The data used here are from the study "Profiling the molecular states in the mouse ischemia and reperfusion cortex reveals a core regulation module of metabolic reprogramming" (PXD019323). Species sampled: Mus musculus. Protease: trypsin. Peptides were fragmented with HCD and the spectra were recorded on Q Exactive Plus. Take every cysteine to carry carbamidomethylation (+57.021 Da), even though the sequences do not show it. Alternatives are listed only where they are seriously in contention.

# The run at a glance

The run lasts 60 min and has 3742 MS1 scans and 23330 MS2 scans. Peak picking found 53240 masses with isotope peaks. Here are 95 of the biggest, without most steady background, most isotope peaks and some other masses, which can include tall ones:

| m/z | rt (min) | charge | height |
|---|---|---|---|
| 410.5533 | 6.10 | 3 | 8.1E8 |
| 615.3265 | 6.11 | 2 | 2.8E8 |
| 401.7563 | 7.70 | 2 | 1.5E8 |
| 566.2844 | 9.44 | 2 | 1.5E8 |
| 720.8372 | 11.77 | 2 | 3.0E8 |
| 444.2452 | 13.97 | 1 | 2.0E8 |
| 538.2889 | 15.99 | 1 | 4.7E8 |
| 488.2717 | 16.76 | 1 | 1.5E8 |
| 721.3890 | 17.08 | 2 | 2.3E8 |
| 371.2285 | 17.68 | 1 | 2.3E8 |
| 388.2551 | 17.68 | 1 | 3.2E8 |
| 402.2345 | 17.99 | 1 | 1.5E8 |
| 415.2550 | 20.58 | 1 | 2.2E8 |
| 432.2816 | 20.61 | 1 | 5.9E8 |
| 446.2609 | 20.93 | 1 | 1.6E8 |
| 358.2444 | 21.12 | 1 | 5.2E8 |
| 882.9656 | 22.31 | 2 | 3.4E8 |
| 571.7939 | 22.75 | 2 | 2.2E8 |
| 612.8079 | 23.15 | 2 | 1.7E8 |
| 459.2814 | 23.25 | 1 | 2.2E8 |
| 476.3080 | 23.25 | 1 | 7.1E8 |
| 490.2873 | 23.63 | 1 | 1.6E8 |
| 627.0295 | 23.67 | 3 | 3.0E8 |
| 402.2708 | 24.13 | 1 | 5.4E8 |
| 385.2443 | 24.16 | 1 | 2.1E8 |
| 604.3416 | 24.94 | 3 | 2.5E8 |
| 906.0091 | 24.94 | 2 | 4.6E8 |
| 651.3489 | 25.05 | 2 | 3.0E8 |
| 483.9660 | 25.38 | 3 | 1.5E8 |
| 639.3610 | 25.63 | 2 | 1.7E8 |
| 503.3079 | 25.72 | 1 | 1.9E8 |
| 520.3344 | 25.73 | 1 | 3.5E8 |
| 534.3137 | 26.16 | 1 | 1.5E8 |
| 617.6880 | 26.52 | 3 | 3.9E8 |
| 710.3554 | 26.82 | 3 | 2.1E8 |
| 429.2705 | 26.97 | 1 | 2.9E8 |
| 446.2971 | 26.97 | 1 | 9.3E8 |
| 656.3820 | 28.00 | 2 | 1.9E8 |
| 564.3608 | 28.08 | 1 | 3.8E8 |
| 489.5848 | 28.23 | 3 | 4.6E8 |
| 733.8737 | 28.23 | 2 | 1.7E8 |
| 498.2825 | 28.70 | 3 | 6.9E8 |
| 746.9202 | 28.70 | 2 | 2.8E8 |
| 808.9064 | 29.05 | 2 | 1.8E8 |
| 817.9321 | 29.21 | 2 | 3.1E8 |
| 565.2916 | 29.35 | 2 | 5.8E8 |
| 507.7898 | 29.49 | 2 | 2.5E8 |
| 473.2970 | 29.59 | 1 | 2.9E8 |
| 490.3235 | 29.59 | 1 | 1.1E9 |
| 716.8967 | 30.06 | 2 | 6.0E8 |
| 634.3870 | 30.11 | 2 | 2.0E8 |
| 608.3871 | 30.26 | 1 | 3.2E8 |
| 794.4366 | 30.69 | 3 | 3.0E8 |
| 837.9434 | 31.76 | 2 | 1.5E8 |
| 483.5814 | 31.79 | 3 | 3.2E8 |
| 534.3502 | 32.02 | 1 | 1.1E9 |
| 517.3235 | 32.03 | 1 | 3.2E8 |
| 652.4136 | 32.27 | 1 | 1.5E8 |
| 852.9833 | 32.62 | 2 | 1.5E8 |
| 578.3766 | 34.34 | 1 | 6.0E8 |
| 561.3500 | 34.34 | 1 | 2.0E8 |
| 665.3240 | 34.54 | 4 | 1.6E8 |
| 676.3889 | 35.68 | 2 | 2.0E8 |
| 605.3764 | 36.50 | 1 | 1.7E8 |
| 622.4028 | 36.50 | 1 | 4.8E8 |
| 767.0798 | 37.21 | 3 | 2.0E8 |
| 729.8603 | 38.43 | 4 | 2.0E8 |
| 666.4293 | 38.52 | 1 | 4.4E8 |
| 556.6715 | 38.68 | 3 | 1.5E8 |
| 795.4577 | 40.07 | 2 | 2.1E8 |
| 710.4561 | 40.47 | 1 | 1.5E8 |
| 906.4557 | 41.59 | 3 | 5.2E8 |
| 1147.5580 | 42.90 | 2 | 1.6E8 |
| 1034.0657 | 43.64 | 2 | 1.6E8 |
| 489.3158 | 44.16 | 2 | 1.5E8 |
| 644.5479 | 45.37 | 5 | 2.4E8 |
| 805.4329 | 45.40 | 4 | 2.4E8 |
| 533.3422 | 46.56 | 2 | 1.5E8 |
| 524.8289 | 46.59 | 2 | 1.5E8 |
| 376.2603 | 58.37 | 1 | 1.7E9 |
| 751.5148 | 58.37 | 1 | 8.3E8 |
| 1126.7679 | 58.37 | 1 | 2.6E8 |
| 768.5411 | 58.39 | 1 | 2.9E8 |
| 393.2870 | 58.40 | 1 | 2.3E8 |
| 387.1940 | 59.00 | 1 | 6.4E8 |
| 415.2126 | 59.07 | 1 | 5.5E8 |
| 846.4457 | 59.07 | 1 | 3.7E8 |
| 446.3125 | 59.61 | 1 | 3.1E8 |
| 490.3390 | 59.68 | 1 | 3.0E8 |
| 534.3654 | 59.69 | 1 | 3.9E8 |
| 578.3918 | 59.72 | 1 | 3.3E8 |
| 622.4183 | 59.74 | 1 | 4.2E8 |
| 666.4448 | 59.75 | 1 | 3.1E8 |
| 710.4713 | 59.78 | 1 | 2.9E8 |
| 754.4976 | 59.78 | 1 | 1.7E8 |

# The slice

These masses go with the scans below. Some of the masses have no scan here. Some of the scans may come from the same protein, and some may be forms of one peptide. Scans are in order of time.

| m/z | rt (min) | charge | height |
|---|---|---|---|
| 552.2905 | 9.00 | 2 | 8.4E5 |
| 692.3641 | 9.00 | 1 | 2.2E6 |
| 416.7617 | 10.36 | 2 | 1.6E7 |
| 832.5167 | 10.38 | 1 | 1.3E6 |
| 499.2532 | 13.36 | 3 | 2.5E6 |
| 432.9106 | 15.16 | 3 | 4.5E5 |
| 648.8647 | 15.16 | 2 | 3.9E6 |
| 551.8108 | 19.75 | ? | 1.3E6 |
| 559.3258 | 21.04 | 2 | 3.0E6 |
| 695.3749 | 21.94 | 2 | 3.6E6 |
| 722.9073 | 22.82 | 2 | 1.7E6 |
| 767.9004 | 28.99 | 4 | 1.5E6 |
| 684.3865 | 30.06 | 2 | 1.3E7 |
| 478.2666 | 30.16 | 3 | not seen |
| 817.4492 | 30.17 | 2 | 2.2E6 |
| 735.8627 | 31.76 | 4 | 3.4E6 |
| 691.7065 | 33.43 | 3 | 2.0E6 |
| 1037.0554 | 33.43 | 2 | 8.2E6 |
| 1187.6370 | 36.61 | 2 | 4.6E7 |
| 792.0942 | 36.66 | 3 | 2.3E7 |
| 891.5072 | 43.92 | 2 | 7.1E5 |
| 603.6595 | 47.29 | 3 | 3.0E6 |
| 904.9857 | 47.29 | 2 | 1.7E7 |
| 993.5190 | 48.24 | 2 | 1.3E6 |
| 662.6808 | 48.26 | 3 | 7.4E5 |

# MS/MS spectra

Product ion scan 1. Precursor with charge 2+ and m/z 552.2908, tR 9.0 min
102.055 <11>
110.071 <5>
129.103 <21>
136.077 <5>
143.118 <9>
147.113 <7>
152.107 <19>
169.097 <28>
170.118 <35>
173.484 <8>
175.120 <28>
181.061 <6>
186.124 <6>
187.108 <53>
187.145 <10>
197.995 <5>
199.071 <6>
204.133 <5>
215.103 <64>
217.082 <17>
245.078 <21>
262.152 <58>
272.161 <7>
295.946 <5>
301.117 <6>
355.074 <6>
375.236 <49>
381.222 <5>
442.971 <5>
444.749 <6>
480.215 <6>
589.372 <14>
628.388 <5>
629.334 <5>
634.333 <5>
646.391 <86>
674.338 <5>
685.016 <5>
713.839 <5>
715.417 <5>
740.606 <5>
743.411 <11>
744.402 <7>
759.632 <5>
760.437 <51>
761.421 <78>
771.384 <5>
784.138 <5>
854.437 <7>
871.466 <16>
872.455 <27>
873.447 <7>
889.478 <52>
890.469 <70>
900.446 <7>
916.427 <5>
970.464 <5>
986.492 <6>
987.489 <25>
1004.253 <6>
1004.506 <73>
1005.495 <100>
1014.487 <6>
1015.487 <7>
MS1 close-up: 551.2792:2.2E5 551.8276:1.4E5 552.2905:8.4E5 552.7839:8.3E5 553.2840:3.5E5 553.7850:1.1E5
What it could be:
* VDENGK(hib)ISR - 90%
From: Ubiquitin-ribosomal protein eS31 fusion protein (Rps27a, P62983)
Ion assignments: 646.391 y5; 1004.506 y8; 215.103 b2; 262.152 y2; 187.108 a2; 889.478 y7; 760.437 y6; 375.236 y3; 175.120 y1; 872.455 y7-NH3; 245.078 internal DE; 217.082 internal DE-CO; 871.466 y7-H2O; 589.372 y4; 743.411 y6-NH3; 102.055 E immonium; 272.161 internal GK(hib); 301.117 internal ENG; 986.492 y8-H2O

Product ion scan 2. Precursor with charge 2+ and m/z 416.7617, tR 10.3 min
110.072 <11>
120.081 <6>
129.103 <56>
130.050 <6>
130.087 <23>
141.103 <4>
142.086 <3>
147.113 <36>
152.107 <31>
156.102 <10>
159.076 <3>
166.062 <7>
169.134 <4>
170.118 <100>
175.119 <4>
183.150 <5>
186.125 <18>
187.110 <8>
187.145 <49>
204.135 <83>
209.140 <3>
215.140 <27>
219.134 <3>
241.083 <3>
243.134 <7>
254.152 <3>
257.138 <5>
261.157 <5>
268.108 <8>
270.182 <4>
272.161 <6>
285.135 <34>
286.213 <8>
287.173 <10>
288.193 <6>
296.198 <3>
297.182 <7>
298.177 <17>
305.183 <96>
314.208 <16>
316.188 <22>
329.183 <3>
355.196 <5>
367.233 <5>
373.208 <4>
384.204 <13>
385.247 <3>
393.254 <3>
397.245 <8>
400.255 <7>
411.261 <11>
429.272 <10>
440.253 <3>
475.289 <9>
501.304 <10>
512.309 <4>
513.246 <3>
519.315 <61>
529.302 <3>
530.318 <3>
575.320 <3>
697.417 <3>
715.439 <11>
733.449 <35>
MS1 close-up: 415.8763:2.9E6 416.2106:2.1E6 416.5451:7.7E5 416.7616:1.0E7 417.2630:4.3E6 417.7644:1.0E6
What it could be:
* VK(hib)TLTGK - 90%
From: Ubiquitin-ribosomal protein eS31 fusion protein (Rps27a, P62983) (or a close relative)
Ion assignments: 305.183 y3; 204.135 y2; 519.315 y5; 129.103 y1-H2O; 187.145 internal TL-CO; 147.113 y1; 733.449 y6; 215.140 internal TL; 130.087 y1-NH3; 316.188 internal K(hib)T; 186.125 y2-H2O; 298.177 internal K(hib)T-H2O; 314.208 b2; 411.261 internal K(hib)TL-H2O; 715.439 y6-H2O; 429.272 internal K(hib)TL; 501.304 y5-H2O; 287.173 y3-H2O; 286.213 a2; 187.110 y2-NH3; 397.245 b3-H2O; 297.182 b2-NH3; 400.255 y4-H2O; 288.193 internal K(hib)T-CO; 272.161 internal LTG; 373.208 internal TLTG; 254.152 internal LTG-H2O; 296.198 b2-H2O; 530.318 internal K(hib)TLT; 159.076 internal TG

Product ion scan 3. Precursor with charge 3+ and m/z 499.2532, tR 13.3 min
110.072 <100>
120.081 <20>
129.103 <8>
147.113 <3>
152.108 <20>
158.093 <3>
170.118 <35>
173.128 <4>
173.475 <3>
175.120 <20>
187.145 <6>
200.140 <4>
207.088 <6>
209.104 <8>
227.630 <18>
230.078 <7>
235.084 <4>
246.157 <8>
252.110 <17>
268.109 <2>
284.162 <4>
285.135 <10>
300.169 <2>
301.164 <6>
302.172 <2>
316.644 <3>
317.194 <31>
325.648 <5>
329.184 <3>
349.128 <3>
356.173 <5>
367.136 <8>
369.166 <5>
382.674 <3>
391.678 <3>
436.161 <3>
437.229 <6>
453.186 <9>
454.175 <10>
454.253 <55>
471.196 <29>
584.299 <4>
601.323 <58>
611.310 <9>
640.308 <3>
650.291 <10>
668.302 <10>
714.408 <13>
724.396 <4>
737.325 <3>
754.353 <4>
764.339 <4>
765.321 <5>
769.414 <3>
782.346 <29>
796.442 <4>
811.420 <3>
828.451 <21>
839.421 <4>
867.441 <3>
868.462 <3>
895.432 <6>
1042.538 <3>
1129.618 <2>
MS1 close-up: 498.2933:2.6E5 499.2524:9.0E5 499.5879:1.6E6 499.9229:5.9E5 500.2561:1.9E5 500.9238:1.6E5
What it could be:
* HNDSK(hib)NIFHAAR - 90%
From: Atlastin-1 (Atl1, Q8BH66)
Ion assignments: 110.072 H immonium; 601.323 y5; 454.253 y4; 317.194 y3; 782.346 b6; 828.451 y7; 175.120 y1; 120.081 F immonium; 227.630 y4++; 252.110 b2; 714.408 y6; 668.302 b5; 650.291 b5-H2O; 285.135 internal FH; 209.104 internal HA; 367.136 b3; 246.157 y2; 230.078 internal ND; 895.432 b7; 437.229 y4-NH3; 301.164 y5++; 356.173 internal FHA; 765.321 b6-NH3; 325.648 b5-H2O++; 235.084 b2-NH3; 584.299 y5-NH3; 764.339 b6-H2O; 754.353 a6; 284.162 internal SK(hib)-H2O; 391.678 b6++; 811.420 y7-NH3; 349.128 b3-H2O; 436.161 b4-H2O; 329.184 internal K(hib)N; 158.093 y1-NH3; 640.308 a5; 867.441 a7; 382.674 b6-H2O++; 1129.618 y9; 302.172 internal SK(hib); 300.169 y3-NH3

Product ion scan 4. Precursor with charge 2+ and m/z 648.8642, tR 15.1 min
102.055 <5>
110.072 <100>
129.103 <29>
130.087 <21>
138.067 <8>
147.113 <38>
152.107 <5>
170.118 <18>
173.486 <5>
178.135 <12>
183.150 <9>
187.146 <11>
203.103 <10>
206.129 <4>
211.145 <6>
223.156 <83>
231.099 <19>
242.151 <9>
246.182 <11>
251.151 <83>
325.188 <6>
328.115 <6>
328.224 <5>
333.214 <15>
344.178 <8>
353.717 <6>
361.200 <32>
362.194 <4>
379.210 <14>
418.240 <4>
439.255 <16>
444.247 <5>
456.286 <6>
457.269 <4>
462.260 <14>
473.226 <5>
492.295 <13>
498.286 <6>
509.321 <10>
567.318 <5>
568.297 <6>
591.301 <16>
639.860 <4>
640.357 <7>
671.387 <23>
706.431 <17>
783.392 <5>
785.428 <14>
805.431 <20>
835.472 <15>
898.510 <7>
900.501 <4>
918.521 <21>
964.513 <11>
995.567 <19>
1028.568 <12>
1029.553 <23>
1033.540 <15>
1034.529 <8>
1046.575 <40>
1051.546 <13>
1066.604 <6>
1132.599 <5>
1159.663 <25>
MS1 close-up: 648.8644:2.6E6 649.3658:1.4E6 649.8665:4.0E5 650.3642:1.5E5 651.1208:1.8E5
What it could be:
* HLQLK(hib)EESVK - 90%
From: Atlastin-1 (Atl1, Q8BH66)
Ion assignments: 110.072 H immonium; 223.156 a2; 251.151 b2; 1046.575 y8; 147.113 y1; 361.200 b3-H2O; 129.103 y1-H2O; 1159.663 y9; 1029.553 y8-NH3; 130.087 y1-NH3; 918.521 y7; 805.431 y6; 706.431 b5; 591.301 y5; 439.255 internal LK(hib)E-H2O; 835.472 b6; 1033.540 b8-H2O; 333.214 y3; 379.210 b3; 462.260 y4; 1051.546 b8; 492.295 b4; 1028.568 y8-H2O; 964.513 b7; 246.182 y2; 242.151 internal LQ; 640.357 parent-NH3++; 353.717 b5++; 456.286 internal QLK(hib); 473.226 internal K(hib)EE; 328.224 internal LK(hib); 1132.599 b9-H2O; 102.055 E immonium; 444.247 y4-H2O; 639.860 parent-H2O++; 457.269 internal LK(hib)E; 900.501 y7-H2O; 418.240 b6++

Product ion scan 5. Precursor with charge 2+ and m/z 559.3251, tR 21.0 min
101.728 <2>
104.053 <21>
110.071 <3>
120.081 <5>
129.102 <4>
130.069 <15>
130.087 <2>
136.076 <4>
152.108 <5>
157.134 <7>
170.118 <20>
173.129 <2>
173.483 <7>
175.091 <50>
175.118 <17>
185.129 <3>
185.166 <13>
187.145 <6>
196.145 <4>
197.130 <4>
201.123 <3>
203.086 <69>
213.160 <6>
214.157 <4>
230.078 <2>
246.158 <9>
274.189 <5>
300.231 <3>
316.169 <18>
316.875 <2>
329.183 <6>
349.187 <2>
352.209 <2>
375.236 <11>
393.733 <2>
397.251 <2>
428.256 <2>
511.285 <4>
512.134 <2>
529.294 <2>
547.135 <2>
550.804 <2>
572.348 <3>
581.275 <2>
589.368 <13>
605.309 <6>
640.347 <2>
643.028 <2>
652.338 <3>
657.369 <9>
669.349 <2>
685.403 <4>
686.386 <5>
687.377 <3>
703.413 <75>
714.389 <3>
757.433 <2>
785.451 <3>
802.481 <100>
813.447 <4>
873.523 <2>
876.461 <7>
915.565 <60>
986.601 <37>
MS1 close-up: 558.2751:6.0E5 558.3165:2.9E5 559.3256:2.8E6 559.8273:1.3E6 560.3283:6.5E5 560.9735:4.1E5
What it could be:
* MAIVNK(hib)TVR - 90%
From: Dynamin-1 (Dnm1, P39053)
Ion assignments: 802.481 y6; 703.413 y5; 203.086 b2; 915.565 y7; 175.091 a2; 986.601 y8; 104.053 M immonium; 316.169 b3; 175.118 y1; 589.368 y4; 185.166 internal IV-CO; 375.236 y3; 157.134 internal AI-CO; 213.160 internal IV; 329.183 internal NK(hib); 274.189 y2; 686.386 y5-NH3; 685.403 y5-H2O; 785.451 y6-NH3; 201.123 internal TV; 572.348 y4-NH3; 185.129 internal AI; 173.129 internal TV-CO; 352.209 y5++

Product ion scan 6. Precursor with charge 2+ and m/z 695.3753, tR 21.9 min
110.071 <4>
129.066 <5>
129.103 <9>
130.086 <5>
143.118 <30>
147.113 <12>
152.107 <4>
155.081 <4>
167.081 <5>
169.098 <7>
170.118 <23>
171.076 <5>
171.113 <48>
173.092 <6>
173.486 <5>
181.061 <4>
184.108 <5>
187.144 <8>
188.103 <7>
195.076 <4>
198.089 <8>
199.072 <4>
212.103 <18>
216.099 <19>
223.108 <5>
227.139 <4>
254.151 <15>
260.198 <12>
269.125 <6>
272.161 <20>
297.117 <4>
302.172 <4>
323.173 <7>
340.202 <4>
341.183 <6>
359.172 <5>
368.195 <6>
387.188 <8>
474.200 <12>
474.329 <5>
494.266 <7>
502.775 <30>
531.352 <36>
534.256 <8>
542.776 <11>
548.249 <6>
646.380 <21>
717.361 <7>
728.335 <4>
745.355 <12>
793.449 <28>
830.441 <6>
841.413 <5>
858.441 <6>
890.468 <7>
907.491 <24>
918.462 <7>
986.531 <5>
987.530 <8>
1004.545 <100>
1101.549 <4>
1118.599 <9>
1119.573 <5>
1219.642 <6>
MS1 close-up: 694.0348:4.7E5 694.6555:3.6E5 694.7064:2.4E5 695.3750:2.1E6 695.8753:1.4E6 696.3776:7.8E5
What it could be:
* VATNPNFDGK(hib)LK - 90%
From: Atlastin-1 (Atl1, Q8BH66)
Ion assignments: 1004.545 y8; 171.113 b2; 531.352 y4; 143.118 a2; 502.775 y8++; 793.449 y6; 907.491 y7; 646.380 y5; 272.161 b3; 216.099 internal TN; 212.103 internal NP; 254.151 b3-H2O; 147.113 y1; 745.355 internal PNFDGK(hib); 260.198 y2; 474.200 internal PNFD; 129.103 y1-H2O; 387.188 internal DGK(hib); 198.089 internal TN-H2O; 534.256 internal FDGK(hib); 890.468 y7-NH3; 188.103 internal TN-CO; 494.266 y8-NH3++; 173.092 internal AT; 368.195 b4-H2O; 1219.642 y10; 359.172 internal PNF; 130.086 y1-NH3; 986.531 y8-H2O; 474.329 y3; 184.108 internal NP-CO; 155.081 internal AT-H2O

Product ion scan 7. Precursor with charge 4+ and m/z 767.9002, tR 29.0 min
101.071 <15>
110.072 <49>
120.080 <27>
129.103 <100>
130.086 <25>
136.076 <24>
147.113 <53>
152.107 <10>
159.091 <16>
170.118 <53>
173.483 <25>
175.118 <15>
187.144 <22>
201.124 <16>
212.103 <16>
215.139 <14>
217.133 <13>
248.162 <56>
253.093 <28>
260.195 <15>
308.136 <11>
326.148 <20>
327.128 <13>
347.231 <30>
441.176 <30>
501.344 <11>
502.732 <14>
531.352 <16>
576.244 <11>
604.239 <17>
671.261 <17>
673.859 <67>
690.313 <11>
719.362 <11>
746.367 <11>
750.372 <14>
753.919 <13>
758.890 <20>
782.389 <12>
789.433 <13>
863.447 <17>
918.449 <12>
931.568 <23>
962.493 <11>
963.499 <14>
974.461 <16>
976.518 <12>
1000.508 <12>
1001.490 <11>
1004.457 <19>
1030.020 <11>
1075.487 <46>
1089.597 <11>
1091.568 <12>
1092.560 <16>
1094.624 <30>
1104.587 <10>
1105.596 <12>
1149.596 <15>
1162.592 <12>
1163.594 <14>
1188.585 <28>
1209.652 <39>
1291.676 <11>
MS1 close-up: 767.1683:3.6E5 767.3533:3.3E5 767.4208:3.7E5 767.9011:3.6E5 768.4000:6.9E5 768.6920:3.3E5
What it could be:
* KMEEVCGGDKPFLAPNDLQSK(hib)HLQLK - 35%
* something unlisted - 65%
From: Atlastin-1 (Atl1, Q8BH66), if the peptide is right
Ion assignments: 129.103 y1-H2O; 147.113 y1; 110.072 H immonium; 120.080 F immonium; 130.086 y1-NH3; 260.195 y2; 101.071 Q immonium; 753.919 y12++; 789.433 y13++; 746.367 b13++; 1001.490 b18++; 501.344 y4; 1089.597 y18++

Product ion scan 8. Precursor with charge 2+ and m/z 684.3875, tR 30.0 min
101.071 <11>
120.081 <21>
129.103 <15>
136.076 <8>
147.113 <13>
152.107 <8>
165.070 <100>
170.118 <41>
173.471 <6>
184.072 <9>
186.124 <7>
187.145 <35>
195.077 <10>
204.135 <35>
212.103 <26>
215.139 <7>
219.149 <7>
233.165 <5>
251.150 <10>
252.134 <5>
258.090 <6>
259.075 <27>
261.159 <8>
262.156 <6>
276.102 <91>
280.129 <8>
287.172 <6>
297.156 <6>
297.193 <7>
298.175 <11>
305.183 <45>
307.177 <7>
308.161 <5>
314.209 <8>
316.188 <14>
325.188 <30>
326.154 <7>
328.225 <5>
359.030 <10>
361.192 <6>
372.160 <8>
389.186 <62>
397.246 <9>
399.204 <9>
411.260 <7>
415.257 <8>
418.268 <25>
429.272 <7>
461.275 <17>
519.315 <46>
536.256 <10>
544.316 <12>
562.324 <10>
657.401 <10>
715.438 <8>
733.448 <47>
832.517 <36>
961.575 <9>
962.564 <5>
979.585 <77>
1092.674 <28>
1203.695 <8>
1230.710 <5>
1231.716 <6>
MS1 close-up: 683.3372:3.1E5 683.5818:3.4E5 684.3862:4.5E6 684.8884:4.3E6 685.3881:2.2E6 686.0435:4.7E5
Relative to scan 2, the neutral mass is about 535.25 Da heavier. Shared peaks include that scan's y1, y2, y3, y5 and y6.
What it could be:
* M(ox)QIFVK(hib)TLTGK - 90%
From: Ubiquitin-ribosomal protein eS31 fusion protein (Rps27a, P62983) (or a close relative)
Ion assignments: 276.102 b2; 979.585 y8; 389.186 b3; 733.448 y6; 519.315 y5; 305.183 y3; 832.517 y7; 204.135 y2; 187.145 internal TL-CO; 325.188 b3-CH4SO; 1092.674 y9; 259.075 b2-NH3; 212.103 b2-CH4SO; 418.268 y4; 120.081 F immonium; 461.275 internal FVK(hib); 129.103 y1-H2O; 316.188 internal K(hib)T; 147.113 y1; 298.175 internal K(hib)T-H2O; 101.071 Q immonium; 536.256 b4; 562.324 internal FVK(hib)T; 397.246 internal VK(hib)T-H2O; 961.575 y8-H2O; 715.438 y6-H2O; 1203.695 y10-NH3; 372.160 b3-NH3; 415.257 internal VK(hib)T; 314.209 internal VK(hib); 261.159 internal IF; 411.260 internal K(hib)TL-H2O; 215.139 internal TL; 186.124 y2-H2O; 429.272 internal K(hib)TL; 361.192 a3; 287.172 y3-H2O; 258.090 b2-H2O; 962.564 y8-NH3; 233.165 internal IF-CO

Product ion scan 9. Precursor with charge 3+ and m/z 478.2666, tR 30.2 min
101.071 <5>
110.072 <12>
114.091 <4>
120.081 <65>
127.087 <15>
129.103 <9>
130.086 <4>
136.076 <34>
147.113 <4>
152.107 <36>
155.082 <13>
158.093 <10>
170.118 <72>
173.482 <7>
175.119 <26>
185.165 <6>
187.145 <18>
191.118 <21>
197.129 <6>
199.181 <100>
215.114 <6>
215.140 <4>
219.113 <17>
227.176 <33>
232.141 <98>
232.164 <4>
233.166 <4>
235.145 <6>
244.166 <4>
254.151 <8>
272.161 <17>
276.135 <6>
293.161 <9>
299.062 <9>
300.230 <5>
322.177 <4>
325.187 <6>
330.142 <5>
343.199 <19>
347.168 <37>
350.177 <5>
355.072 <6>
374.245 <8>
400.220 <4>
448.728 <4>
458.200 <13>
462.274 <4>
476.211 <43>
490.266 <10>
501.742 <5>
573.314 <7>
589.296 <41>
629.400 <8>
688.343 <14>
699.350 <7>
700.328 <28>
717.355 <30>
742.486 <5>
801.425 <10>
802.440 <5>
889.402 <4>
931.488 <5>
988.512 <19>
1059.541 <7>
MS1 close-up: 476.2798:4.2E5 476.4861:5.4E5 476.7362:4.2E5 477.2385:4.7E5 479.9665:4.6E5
What it could be:
* LIFAGK(hib)QLEDGR - 90%
From: Ubiquitin-ribosomal protein eS31 fusion protein (Rps27a, P62983) (or a close relative)
Ion assignments: 199.181 a2; 232.141 y2; 120.081 F immonium; 476.211 y4; 589.296 y5; 347.168 y3; 227.176 b2; 717.355 y6; 700.328 y6-NH3; 175.119 y1; 191.118 internal FA-CO; 343.199 internal K(hib)Q; 988.512 y8; 272.161 internal GK(hib); 219.113 internal FA; 458.200 y4-H2O; 158.093 y1-NH3; 490.266 internal FAGK(hib); 374.245 b3; 699.350 y6-H2O; 1059.541 y9; 215.114 y2-NH3; 276.135 internal FAG; 931.488 y7; 101.071 Q immonium; 330.142 y3-NH3; 350.177 y6-H2O++; 244.166 internal GK(hib)-CO; 400.220 internal GK(hib)Q

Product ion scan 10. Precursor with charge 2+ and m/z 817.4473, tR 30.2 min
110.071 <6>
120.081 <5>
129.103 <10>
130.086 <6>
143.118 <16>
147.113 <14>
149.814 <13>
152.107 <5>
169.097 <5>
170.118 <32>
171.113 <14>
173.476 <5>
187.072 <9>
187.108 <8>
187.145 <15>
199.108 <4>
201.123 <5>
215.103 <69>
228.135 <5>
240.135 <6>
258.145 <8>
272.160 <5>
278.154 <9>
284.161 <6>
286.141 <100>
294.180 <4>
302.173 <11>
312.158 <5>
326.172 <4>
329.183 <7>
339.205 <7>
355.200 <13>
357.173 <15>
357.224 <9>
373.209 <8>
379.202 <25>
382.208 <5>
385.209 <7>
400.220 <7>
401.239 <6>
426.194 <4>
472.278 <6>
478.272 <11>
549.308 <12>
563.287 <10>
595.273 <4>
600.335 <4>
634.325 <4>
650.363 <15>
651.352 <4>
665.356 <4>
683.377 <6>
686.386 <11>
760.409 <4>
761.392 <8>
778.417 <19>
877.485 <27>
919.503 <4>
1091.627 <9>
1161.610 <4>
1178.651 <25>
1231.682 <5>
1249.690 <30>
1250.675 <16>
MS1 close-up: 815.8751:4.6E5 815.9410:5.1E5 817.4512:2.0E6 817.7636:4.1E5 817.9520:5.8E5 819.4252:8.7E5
What it could be:
* VDAVASK(hib)VQTAVTMK - 90%
From: Charged multivesicular body protein 1a (Chmp1a, Q921W0)
Ion assignments: 286.141 b3; 215.103 b2; 1249.690 y11; 877.485 y8; 379.202 y3; 1178.651 y10; 778.417 y7; 143.118 internal AV-CO; 650.363 y6; 147.113 y1; 171.113 internal AV; 355.200 internal ASK(hib)-H2O; 549.308 y5; 302.173 internal SK(hib); 478.272 y4; 129.103 y1-H2O; 1091.627 y9; 278.154 y2; 187.072 internal DA; 373.209 internal ASK(hib); 187.108 a2; 761.392 y7-NH3; 258.145 a3; 385.209 b4; 400.220 internal VQTA; 329.183 internal VQT; 401.239 internal SK(hib)V; 130.086 y1-NH3; 284.161 internal SK(hib)-H2O; 472.278 internal VASK(hib); 201.123 internal VT; 272.160 internal TAV; 1231.682 y11-H2O; 228.135 internal VQ; 760.409 y7-H2O

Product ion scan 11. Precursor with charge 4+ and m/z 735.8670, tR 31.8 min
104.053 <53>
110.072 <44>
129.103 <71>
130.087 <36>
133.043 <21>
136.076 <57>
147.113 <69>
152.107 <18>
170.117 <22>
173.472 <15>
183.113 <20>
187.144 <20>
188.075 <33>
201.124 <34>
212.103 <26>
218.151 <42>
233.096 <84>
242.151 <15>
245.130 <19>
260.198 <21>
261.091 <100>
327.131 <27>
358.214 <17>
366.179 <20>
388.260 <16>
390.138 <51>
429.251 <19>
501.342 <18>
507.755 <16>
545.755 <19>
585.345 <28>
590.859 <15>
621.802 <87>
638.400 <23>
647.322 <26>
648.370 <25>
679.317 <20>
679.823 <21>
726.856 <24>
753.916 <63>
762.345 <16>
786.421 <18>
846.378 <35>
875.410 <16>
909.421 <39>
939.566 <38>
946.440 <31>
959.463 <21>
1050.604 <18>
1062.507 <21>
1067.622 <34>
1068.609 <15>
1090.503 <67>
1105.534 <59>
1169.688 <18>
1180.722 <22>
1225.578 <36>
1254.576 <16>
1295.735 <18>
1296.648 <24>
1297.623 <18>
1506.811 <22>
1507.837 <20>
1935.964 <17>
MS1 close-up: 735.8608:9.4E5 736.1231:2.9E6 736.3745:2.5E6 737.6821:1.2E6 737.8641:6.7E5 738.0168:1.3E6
What it could be:
* MEEVCGGDKPFLAPNDLQSK(hib)HLQLK - 90%
From: Atlastin-1 (Atl1, Q8BH66)
Ion assignments: 261.091 b2; 233.096 a2; 129.103 y1-H2O; 147.113 y1; 753.916 y12++; 104.053 M immonium; 390.138 b3; 110.072 H immonium; 939.566 y7; 130.087 y1-NH3; 1067.622 y8; 327.131 internal PND; 648.370 y10++; 638.400 y5; 260.198 y2; 133.043 C(cam) immonium; 429.251 internal PFLA; 501.342 y4; 1050.604 y8-NH3; 1295.735 y10; 358.214 internal PFL; 388.260 y3; 590.859 y9++

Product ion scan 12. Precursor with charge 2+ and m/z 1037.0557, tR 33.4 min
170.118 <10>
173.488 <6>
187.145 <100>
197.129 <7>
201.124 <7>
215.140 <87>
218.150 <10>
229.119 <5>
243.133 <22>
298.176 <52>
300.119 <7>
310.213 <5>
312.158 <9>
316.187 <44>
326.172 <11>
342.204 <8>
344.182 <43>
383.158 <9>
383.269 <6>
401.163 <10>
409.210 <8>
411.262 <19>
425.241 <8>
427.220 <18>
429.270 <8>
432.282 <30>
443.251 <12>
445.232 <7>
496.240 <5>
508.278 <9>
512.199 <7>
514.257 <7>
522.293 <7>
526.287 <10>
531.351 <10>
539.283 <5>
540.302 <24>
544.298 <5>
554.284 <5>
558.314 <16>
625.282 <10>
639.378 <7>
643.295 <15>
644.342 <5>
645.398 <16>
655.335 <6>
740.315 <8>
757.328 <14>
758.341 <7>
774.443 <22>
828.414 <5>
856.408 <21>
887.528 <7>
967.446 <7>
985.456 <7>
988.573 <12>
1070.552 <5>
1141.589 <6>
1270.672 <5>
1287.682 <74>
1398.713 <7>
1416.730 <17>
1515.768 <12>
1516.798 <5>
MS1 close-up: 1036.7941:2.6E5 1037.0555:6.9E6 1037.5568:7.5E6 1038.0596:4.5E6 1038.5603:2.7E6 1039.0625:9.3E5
What it could be:
* TITLEVEPSDTIENVK(hib)AK - 90%
From: Ubiquitin-ribosomal protein eS31 fusion protein (Rps27a, P62983) (or a close relative)
Ion assignments: 187.145 a2; 215.140 b2; 1287.682 y11; 298.176 b3-H2O; 316.187 b3; 344.182 internal TLE; 432.282 y3; 540.302 b5-H2O; 243.133 internal LE; 774.443 y6; 411.262 b4-H2O; 1416.730 y12; 645.398 y5; 558.314 b5; 643.295 internal PSDTIE; 988.573 y8; 443.251 internal TLEV; 1515.768 y13; 326.172 internal VEP; 218.150 y2; 531.351 y4; 429.270 b4; 342.204 internal LEV; 197.129 b2-H2O; 639.378 b6-H2O; 201.124 y2-NH3; 1398.713 y12-H2O; 887.528 y7; 300.119 internal PSD; 644.342 y11++; 229.119 internal EV; 1270.672 y11-NH3

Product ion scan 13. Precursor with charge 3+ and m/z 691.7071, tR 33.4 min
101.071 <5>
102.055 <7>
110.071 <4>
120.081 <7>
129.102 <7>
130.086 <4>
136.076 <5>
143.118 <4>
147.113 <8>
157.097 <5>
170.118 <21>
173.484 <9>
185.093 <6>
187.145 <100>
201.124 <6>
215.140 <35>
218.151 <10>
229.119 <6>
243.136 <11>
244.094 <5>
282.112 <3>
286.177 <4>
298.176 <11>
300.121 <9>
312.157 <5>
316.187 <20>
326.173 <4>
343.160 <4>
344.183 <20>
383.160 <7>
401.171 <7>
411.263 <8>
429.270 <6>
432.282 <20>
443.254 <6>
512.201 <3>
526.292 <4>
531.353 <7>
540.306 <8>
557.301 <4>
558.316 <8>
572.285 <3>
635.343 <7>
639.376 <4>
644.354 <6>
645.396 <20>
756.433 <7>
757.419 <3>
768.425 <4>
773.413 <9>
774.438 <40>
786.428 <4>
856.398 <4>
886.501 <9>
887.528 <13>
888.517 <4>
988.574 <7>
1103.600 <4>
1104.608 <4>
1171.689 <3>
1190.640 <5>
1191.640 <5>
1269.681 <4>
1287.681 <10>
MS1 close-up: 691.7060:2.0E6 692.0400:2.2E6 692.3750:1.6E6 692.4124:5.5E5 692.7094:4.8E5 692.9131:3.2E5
Same neutral mass as scan 12, in a different charge state and at about the same time. The peaks in common include scan 12's y3, y4, y5, y6, y7, y8, y11 and y11++.
What it could be:
* TITLEVEPSDTIENVK(hib)AK - 90%
From: Ubiquitin-ribosomal protein eS31 fusion protein (Rps27a, P62983) (or a close relative)
Ion assignments: 187.145 a2; 774.438 y6; 215.140 b2; 432.282 y3; 645.396 y5; 344.183 internal TLE; 316.187 b3; 887.528 y7; 298.176 b3-H2O; 243.136 internal LE; 218.151 y2; 1287.681 y11; 300.121 internal PSD; 147.113 y1; 411.263 b4-H2O; 558.316 b5; 540.306 b5-H2O; 756.433 y6-H2O; 129.102 y1-H2O; 988.574 y8; 401.171 internal PSDT; 635.343 y11-H2O++; 531.353 y4; 102.055 E immonium; 229.119 internal EV; 644.354 y11++; 443.254 internal TLEV; 429.270 b4; 201.124 y2-NH3; 185.093 internal PS; 244.094 internal EN; 157.097 internal PS-CO; 1191.640 y10 isotope; 1190.640 y10; 286.177 internal K(hib)A; 130.086 y1-NH3; 326.173 internal VEP; 1104.608 y9 isotope; 1103.600 y9; 639.376 b6-H2O; 343.160 internal ENV; 768.425 b7-H2O; 1269.681 y11-H2O; 786.428 b7; 757.419 y6-NH3; 282.112 internal PSD-H2O

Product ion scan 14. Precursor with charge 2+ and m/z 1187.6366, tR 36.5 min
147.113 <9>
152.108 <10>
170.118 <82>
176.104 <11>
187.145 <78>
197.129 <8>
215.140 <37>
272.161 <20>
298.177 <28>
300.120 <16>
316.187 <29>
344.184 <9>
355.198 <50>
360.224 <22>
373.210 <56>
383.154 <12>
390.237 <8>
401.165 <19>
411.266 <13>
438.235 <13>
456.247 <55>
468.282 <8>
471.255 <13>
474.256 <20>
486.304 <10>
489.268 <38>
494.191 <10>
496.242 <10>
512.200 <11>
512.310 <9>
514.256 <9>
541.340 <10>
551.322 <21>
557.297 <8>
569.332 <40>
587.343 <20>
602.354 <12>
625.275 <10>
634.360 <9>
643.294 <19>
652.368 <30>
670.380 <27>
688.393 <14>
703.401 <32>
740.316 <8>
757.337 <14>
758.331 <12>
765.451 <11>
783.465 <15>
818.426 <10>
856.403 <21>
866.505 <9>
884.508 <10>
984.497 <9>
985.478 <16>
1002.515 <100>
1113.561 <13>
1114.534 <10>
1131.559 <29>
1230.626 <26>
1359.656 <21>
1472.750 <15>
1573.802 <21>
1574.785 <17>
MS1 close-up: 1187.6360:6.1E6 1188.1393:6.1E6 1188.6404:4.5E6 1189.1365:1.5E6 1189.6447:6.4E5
What it could be:
* TLTGK(hib)TITLEVEPSDTIENVK - 90%
From: Ubiquitin-ribosomal protein eS31 fusion protein (Rps27a, P62983) (or a close relative)
Ion assignments: 1002.515 y9; 187.145 a2; 373.210 b4; 456.247 internal IENV; 355.198 b4-H2O; 569.332 b5-H2O; 489.268 y4; 215.140 b2; 703.401 y6; 1131.559 y10; 316.187 b3; 298.177 b3-H2O; 670.380 b6-H2O; 1230.626 y11; 360.224 y3; 1573.802 y14; 272.161 internal GK(hib); 587.343 b5; 474.256 internal TGK(hib)T; 401.165 internal PSDT; 643.294 internal PSDTIE; 300.120 internal PSD; 1472.750 y13; 783.465 b7-H2O; 688.393 b6; 471.255 y4-H2O; 602.354 y5; 884.508 b8-H2O; 1114.534 y10-NH3; 818.426 y7; 344.184 internal TLE; 514.256 internal PSDTI; 984.497 y9-H2O; 147.113 y1; 197.129 b2-H2O

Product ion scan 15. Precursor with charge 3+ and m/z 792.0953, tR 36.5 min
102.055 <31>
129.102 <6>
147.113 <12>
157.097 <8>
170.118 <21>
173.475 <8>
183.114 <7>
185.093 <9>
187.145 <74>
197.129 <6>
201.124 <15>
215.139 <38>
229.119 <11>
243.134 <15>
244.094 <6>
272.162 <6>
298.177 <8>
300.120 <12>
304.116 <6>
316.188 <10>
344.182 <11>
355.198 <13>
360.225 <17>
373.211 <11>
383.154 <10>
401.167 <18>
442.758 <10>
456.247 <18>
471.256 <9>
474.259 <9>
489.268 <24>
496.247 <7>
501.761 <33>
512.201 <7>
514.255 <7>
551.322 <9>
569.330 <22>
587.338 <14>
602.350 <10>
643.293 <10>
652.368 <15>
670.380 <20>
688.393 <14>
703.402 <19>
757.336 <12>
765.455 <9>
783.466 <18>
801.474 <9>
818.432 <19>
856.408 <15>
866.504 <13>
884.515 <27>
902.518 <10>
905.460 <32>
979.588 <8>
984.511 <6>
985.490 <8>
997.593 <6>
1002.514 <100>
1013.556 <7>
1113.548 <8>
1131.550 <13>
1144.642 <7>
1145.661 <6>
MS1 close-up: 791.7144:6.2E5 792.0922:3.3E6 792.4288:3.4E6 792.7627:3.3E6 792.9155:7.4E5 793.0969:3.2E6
Same neutral mass as scan 14, in a different charge state and at about the same time. Shared peaks include scan 14's y1, y3, y4, y5, y6, y7, y9 and y10.
What it could be:
* TLTGK(hib)TITLEVEPSDTIENVK - 90%
From: Ubiquitin-ribosomal protein eS31 fusion protein (Rps27a, P62983) (or a close relative)
Ion assignments: 1002.514 y9; 187.145 a2; 215.139 b2; 501.761 y9++; 905.460 y8; 102.055 E immonium; 884.515 b8-H2O; 489.268 y4; 569.330 b5-H2O; 670.380 b6-H2O; 703.402 y6; 818.432 y7; 456.247 internal IENV; 401.167 internal PSDT; 783.466 b7-H2O; 360.225 y3; 201.124 internal EV-CO; 243.134 internal LE; 688.393 b6; 587.338 b5; 1131.550 y10; 355.198 b4-H2O; 300.120 internal PSD; 147.113 y1; 229.119 internal EV; 373.211 b4; 344.182 internal TLE; 902.518 b8; 442.758 b8-H2O++; 643.293 internal PSDTIE; 602.350 y5; 316.188 b3; 474.259 internal TGK(hib)T; 185.093 internal PS; 801.474 b7; 471.256 y4-H2O; 298.177 b3-H2O; 985.490 y9-NH3; 1113.548 y10-H2O; 157.097 internal PS-CO; 1144.642 b10; 514.255 internal PSDTI; 304.116 internal SDT; 272.162 internal GK(hib); 129.102 y1-H2O; 244.094 internal EN; 197.129 b2-H2O; 997.593 b9-H2O; 984.511 y9-H2O

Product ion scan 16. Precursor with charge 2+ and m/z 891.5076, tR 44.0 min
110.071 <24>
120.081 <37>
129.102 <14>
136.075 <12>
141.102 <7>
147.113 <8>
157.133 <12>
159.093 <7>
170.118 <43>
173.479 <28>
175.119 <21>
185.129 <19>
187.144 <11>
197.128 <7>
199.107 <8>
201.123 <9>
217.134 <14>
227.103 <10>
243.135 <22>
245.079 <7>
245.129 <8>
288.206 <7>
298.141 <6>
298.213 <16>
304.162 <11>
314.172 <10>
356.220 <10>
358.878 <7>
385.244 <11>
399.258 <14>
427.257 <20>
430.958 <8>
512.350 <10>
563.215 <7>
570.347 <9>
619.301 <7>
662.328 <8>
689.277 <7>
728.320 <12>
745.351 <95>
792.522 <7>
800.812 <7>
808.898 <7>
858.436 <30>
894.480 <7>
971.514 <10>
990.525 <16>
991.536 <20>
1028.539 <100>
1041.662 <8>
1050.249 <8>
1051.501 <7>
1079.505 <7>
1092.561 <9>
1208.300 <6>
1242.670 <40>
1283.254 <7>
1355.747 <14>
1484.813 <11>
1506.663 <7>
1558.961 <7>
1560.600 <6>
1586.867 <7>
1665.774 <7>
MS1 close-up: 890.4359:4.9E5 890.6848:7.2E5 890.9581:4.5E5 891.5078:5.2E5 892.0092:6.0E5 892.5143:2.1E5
What it could be:
* ALLELK(hib)GLLPSQEER - 90%
From: Tetratricopeptide repeat protein 9A (Ttc9, Q3V038)
Ion assignments: 1028.539 y9; 745.351 y6; 1242.670 y10; 858.436 y7; 243.135 internal LE; 175.119 y1; 427.257 b4; 185.129 b2; 298.213 b3; 1355.747 y11; 399.258 a4; 157.133 a2; 728.320 y6-NH3; 304.162 y2; 385.244 internal LK(hib)G; 1484.813 y12; 971.514 y8; 356.220 internal LLE; 570.347 internal LELK(hib)

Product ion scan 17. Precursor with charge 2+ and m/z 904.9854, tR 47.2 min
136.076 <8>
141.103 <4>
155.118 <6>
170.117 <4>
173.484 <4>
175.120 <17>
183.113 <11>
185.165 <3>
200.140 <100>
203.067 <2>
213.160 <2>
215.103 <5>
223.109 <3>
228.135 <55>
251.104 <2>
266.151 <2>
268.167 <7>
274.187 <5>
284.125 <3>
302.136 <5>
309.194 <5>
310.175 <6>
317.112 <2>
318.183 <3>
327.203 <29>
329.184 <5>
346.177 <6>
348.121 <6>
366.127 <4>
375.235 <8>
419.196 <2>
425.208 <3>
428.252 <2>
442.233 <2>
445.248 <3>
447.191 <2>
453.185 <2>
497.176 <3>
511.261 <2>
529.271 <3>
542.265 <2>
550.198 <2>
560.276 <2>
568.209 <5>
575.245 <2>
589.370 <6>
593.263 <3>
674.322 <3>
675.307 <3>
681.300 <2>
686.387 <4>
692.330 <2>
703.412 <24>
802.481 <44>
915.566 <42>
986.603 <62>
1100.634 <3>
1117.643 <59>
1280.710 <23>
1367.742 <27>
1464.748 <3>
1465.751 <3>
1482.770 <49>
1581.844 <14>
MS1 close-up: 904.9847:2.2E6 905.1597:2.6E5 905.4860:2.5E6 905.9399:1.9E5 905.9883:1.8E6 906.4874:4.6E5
Against scan 5, the neutral mass is about 691.32 Da heavier. Shared peaks include that scan's y1, y2, y3, y4, y5, y6, y7 and y8.
What it could be:
* NLVDSYMAIVNK(hib)TVR - 90%
From: Dynamin-1 (Dnm1, P39053)
Ion assignments: 200.140 a2; 986.603 y8; 1117.643 y9; 228.135 b2; 1482.770 y12; 802.481 y6; 915.566 y7; 327.203 b3; 1367.742 y11; 703.412 y5; 1280.710 y10; 175.120 y1; 1581.844 y13; 136.076 Y immonium; 375.235 y3; 310.175 b3-NH3; 589.370 y4; 309.194 b3-H2O; 329.184 internal NK(hib); 302.136 internal VDS; 274.187 y2; 215.103 internal VD; 686.387 y5-NH3; 284.125 internal VDS-H2O; 425.208 b4-NH3; 185.165 internal LV-CO; 675.307 b6-NH3; 1465.751 y12-NH3; 497.176 internal DSYM; 223.109 internal SY-CO; 674.322 b6-H2O; 1464.748 y12-H2O; 453.185 internal SYMA; 442.233 b4; 213.160 internal LV; 251.104 internal SY; 203.067 internal DS; 428.252 internal VNK(hib); 692.330 b6

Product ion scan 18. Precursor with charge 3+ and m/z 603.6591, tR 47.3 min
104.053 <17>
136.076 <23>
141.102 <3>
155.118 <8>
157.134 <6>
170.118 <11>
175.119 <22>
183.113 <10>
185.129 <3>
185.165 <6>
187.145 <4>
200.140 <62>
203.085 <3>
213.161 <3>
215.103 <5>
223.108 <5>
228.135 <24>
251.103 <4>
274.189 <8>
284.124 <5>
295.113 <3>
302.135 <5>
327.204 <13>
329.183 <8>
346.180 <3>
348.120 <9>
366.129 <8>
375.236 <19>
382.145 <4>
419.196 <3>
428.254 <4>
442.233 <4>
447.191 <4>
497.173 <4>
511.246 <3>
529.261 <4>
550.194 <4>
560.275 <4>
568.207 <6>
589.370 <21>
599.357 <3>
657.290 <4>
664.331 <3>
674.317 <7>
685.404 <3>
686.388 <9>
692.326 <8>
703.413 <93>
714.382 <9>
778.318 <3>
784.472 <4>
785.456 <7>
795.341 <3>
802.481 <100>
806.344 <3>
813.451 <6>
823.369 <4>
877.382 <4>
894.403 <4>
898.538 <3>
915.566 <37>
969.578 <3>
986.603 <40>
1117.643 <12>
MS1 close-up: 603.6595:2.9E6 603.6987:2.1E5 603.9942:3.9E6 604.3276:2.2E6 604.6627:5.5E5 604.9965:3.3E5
Same neutral mass as scan 17, at another charge and at about the same time. Recurring here: scan 17's y2, y3, y4, y5, y6, y7, y8 and y9.
What it could be:
* NLVDSYMAIVNK(hib)TVR - 90%
From: Dynamin-1 (Dnm1, P39053)
Ion assignments: 802.481 y6; 703.413 y5; 200.140 a2; 986.603 y8; 915.566 y7; 228.135 b2; 136.076 Y immonium; 175.119 y1; 589.370 y4; 375.236 y3; 104.053 M immonium; 327.204 b3; 1117.643 y9; 348.120 internal DSY-H2O; 686.388 y5-NH3; 366.129 internal DSY; 274.189 y2; 692.326 b6; 329.183 internal NK(hib); 674.317 b6-H2O; 785.456 y6-NH3; 185.165 internal LV-CO; 157.134 internal AI-CO; 215.103 internal VD; 302.135 internal VDS; 223.108 internal SY-CO; 284.124 internal VDS-H2O; 823.369 b7; 497.173 internal DSYM; 251.103 internal SY; 877.382 b8-NH3; 894.403 b8; 428.254 internal VNK(hib); 529.261 b5; 382.145 internal SYM; 442.233 b4; 784.472 y6-H2O; 295.113 internal YM; 203.085 internal MA; 664.331 a6; 806.344 b7-NH3; 185.129 internal AI; 898.538 y7-NH3; 685.404 y5-H2O; 969.578 y8-NH3; 213.161 internal LV

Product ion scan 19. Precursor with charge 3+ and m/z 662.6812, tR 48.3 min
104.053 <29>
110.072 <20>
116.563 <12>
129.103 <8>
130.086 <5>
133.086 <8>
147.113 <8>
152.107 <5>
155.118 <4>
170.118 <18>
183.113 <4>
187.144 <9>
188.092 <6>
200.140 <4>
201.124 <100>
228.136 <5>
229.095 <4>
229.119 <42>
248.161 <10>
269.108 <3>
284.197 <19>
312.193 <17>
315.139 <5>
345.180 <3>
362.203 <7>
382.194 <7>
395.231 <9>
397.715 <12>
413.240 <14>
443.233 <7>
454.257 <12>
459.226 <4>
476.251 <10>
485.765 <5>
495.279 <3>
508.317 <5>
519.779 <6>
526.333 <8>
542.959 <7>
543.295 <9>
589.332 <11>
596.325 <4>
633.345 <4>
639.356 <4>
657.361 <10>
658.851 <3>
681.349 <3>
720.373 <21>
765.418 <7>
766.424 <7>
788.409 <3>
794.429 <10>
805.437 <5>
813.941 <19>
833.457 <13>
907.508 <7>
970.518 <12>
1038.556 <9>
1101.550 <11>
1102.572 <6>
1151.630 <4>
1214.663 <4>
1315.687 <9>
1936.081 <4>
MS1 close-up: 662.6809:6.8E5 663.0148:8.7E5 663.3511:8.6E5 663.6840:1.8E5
What it could be:
* DLMPK(hib)TIMHLMINNTK - 90%
From: Dynamin-1 (Dnm1, P39053) (or a close relative)
Ion assignments: 201.124 a2; 229.119 b2; 104.053 M immonium; 720.373 y6; 110.072 H immonium; 813.941 y13++; 284.197 internal PK(hib)-CO; 312.193 internal PK(hib); 413.240 internal PK(hib)T; 833.457 y7; 970.518 y8; 1101.550 y9; 589.332 y5; 476.251 y4; 248.161 y2; 657.361 internal PK(hib)TIM; 794.429 internal PK(hib)TIMH; 1315.687 y11; 395.231 internal PK(hib)T-H2O; 129.103 y1-H2O; 147.113 y1; 382.194 internal IMH; 765.418 y12++; 362.203 y3; 443.233 internal MPK(hib); 130.086 y1-NH3; 228.136 internal IN; 485.765 y8++; 805.437 y13-NH3++; 459.226 y4-NH3; 200.140 internal IN-CO; 229.095 internal NN; 345.180 y3-NH3; 269.108 internal MH; 495.279 internal IMHL

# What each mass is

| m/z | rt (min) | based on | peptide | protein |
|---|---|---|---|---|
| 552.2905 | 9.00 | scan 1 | VDENGK(hib)ISR | Rps27a |
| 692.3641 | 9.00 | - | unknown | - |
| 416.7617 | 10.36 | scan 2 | VK(hib)TLTGK | Rps27a (or a close relative) |
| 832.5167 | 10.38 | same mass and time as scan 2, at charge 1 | VK(hib)TLTGK | Rps27a (or a close relative) |
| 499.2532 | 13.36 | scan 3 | HNDSK(hib)NIFHAAR | Atl1 |
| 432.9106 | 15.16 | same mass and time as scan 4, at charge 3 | HLQLK(hib)EESVK | Atl1 |
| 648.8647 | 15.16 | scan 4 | HLQLK(hib)EESVK | Atl1 |
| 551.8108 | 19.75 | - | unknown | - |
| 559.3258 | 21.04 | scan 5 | MAIVNK(hib)TVR | Dnm1 |
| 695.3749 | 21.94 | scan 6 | VATNPNFDGK(hib)LK | Atl1 |
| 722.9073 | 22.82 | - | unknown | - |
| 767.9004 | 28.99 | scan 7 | KMEEVCGGDKPFLAPNDLQSK(hib)HLQLK (only a guess) | Atl1, if the peptide is right |
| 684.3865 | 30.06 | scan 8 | M(ox)QIFVK(hib)TLTGK | Rps27a (or a close relative) |
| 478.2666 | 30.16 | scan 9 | LIFAGK(hib)QLEDGR | Rps27a (or a close relative) |
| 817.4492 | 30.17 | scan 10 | VDAVASK(hib)VQTAVTMK | Chmp1a |
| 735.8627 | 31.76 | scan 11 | MEEVCGGDKPFLAPNDLQSK(hib)HLQLK | Atl1 |
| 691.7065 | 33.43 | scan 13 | TITLEVEPSDTIENVK(hib)AK | Rps27a (or a close relative) |
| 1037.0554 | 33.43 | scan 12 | TITLEVEPSDTIENVK(hib)AK | Rps27a (or a close relative) |
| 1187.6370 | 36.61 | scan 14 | TLTGK(hib)TITLEVEPSDTIENVK | Rps27a (or a close relative) |
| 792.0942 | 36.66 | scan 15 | TLTGK(hib)TITLEVEPSDTIENVK | Rps27a (or a close relative) |
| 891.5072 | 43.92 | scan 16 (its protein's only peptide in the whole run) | ALLELK(hib)GLLPSQEER | Ttc9 (rests on one peptide) |
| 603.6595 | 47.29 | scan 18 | NLVDSYMAIVNK(hib)TVR | Dnm1 |
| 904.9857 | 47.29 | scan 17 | NLVDSYMAIVNK(hib)TVR | Dnm1 |
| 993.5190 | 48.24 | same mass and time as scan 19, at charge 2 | DLMPK(hib)TIMHLMINNTK | Dnm1 (or a close relative) |
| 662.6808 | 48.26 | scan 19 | DLMPK(hib)TIMHLMINNTK | Dnm1 (or a close relative) |

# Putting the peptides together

- Scans 1, 2, 8, 9, 12, 13, 14 and 15: 6 peptides of Ubiquitin-ribosomal protein eS31 fusion protein (Rps27a, P62983). These scans cover residues 1-29, 43-54 and 108-116 of its 156 residues. 5 of the peptides could also come from a close relative.
- Scans 3, 4, 6 and 11: 4 peptides of Atlastin-1 (Atl1, Q8BH66). These scans cover residues 276-287, 371-400 and 435-446 of its 558 residues. Scan 7 may belong here too.
- Scans 5, 17, 18 and 19: 3 peptides of Dynamin-1 (Dnm1, P39053). These scans cover residues 664-694 of its 867 residues. 1 of the peptides could also come from a close relative.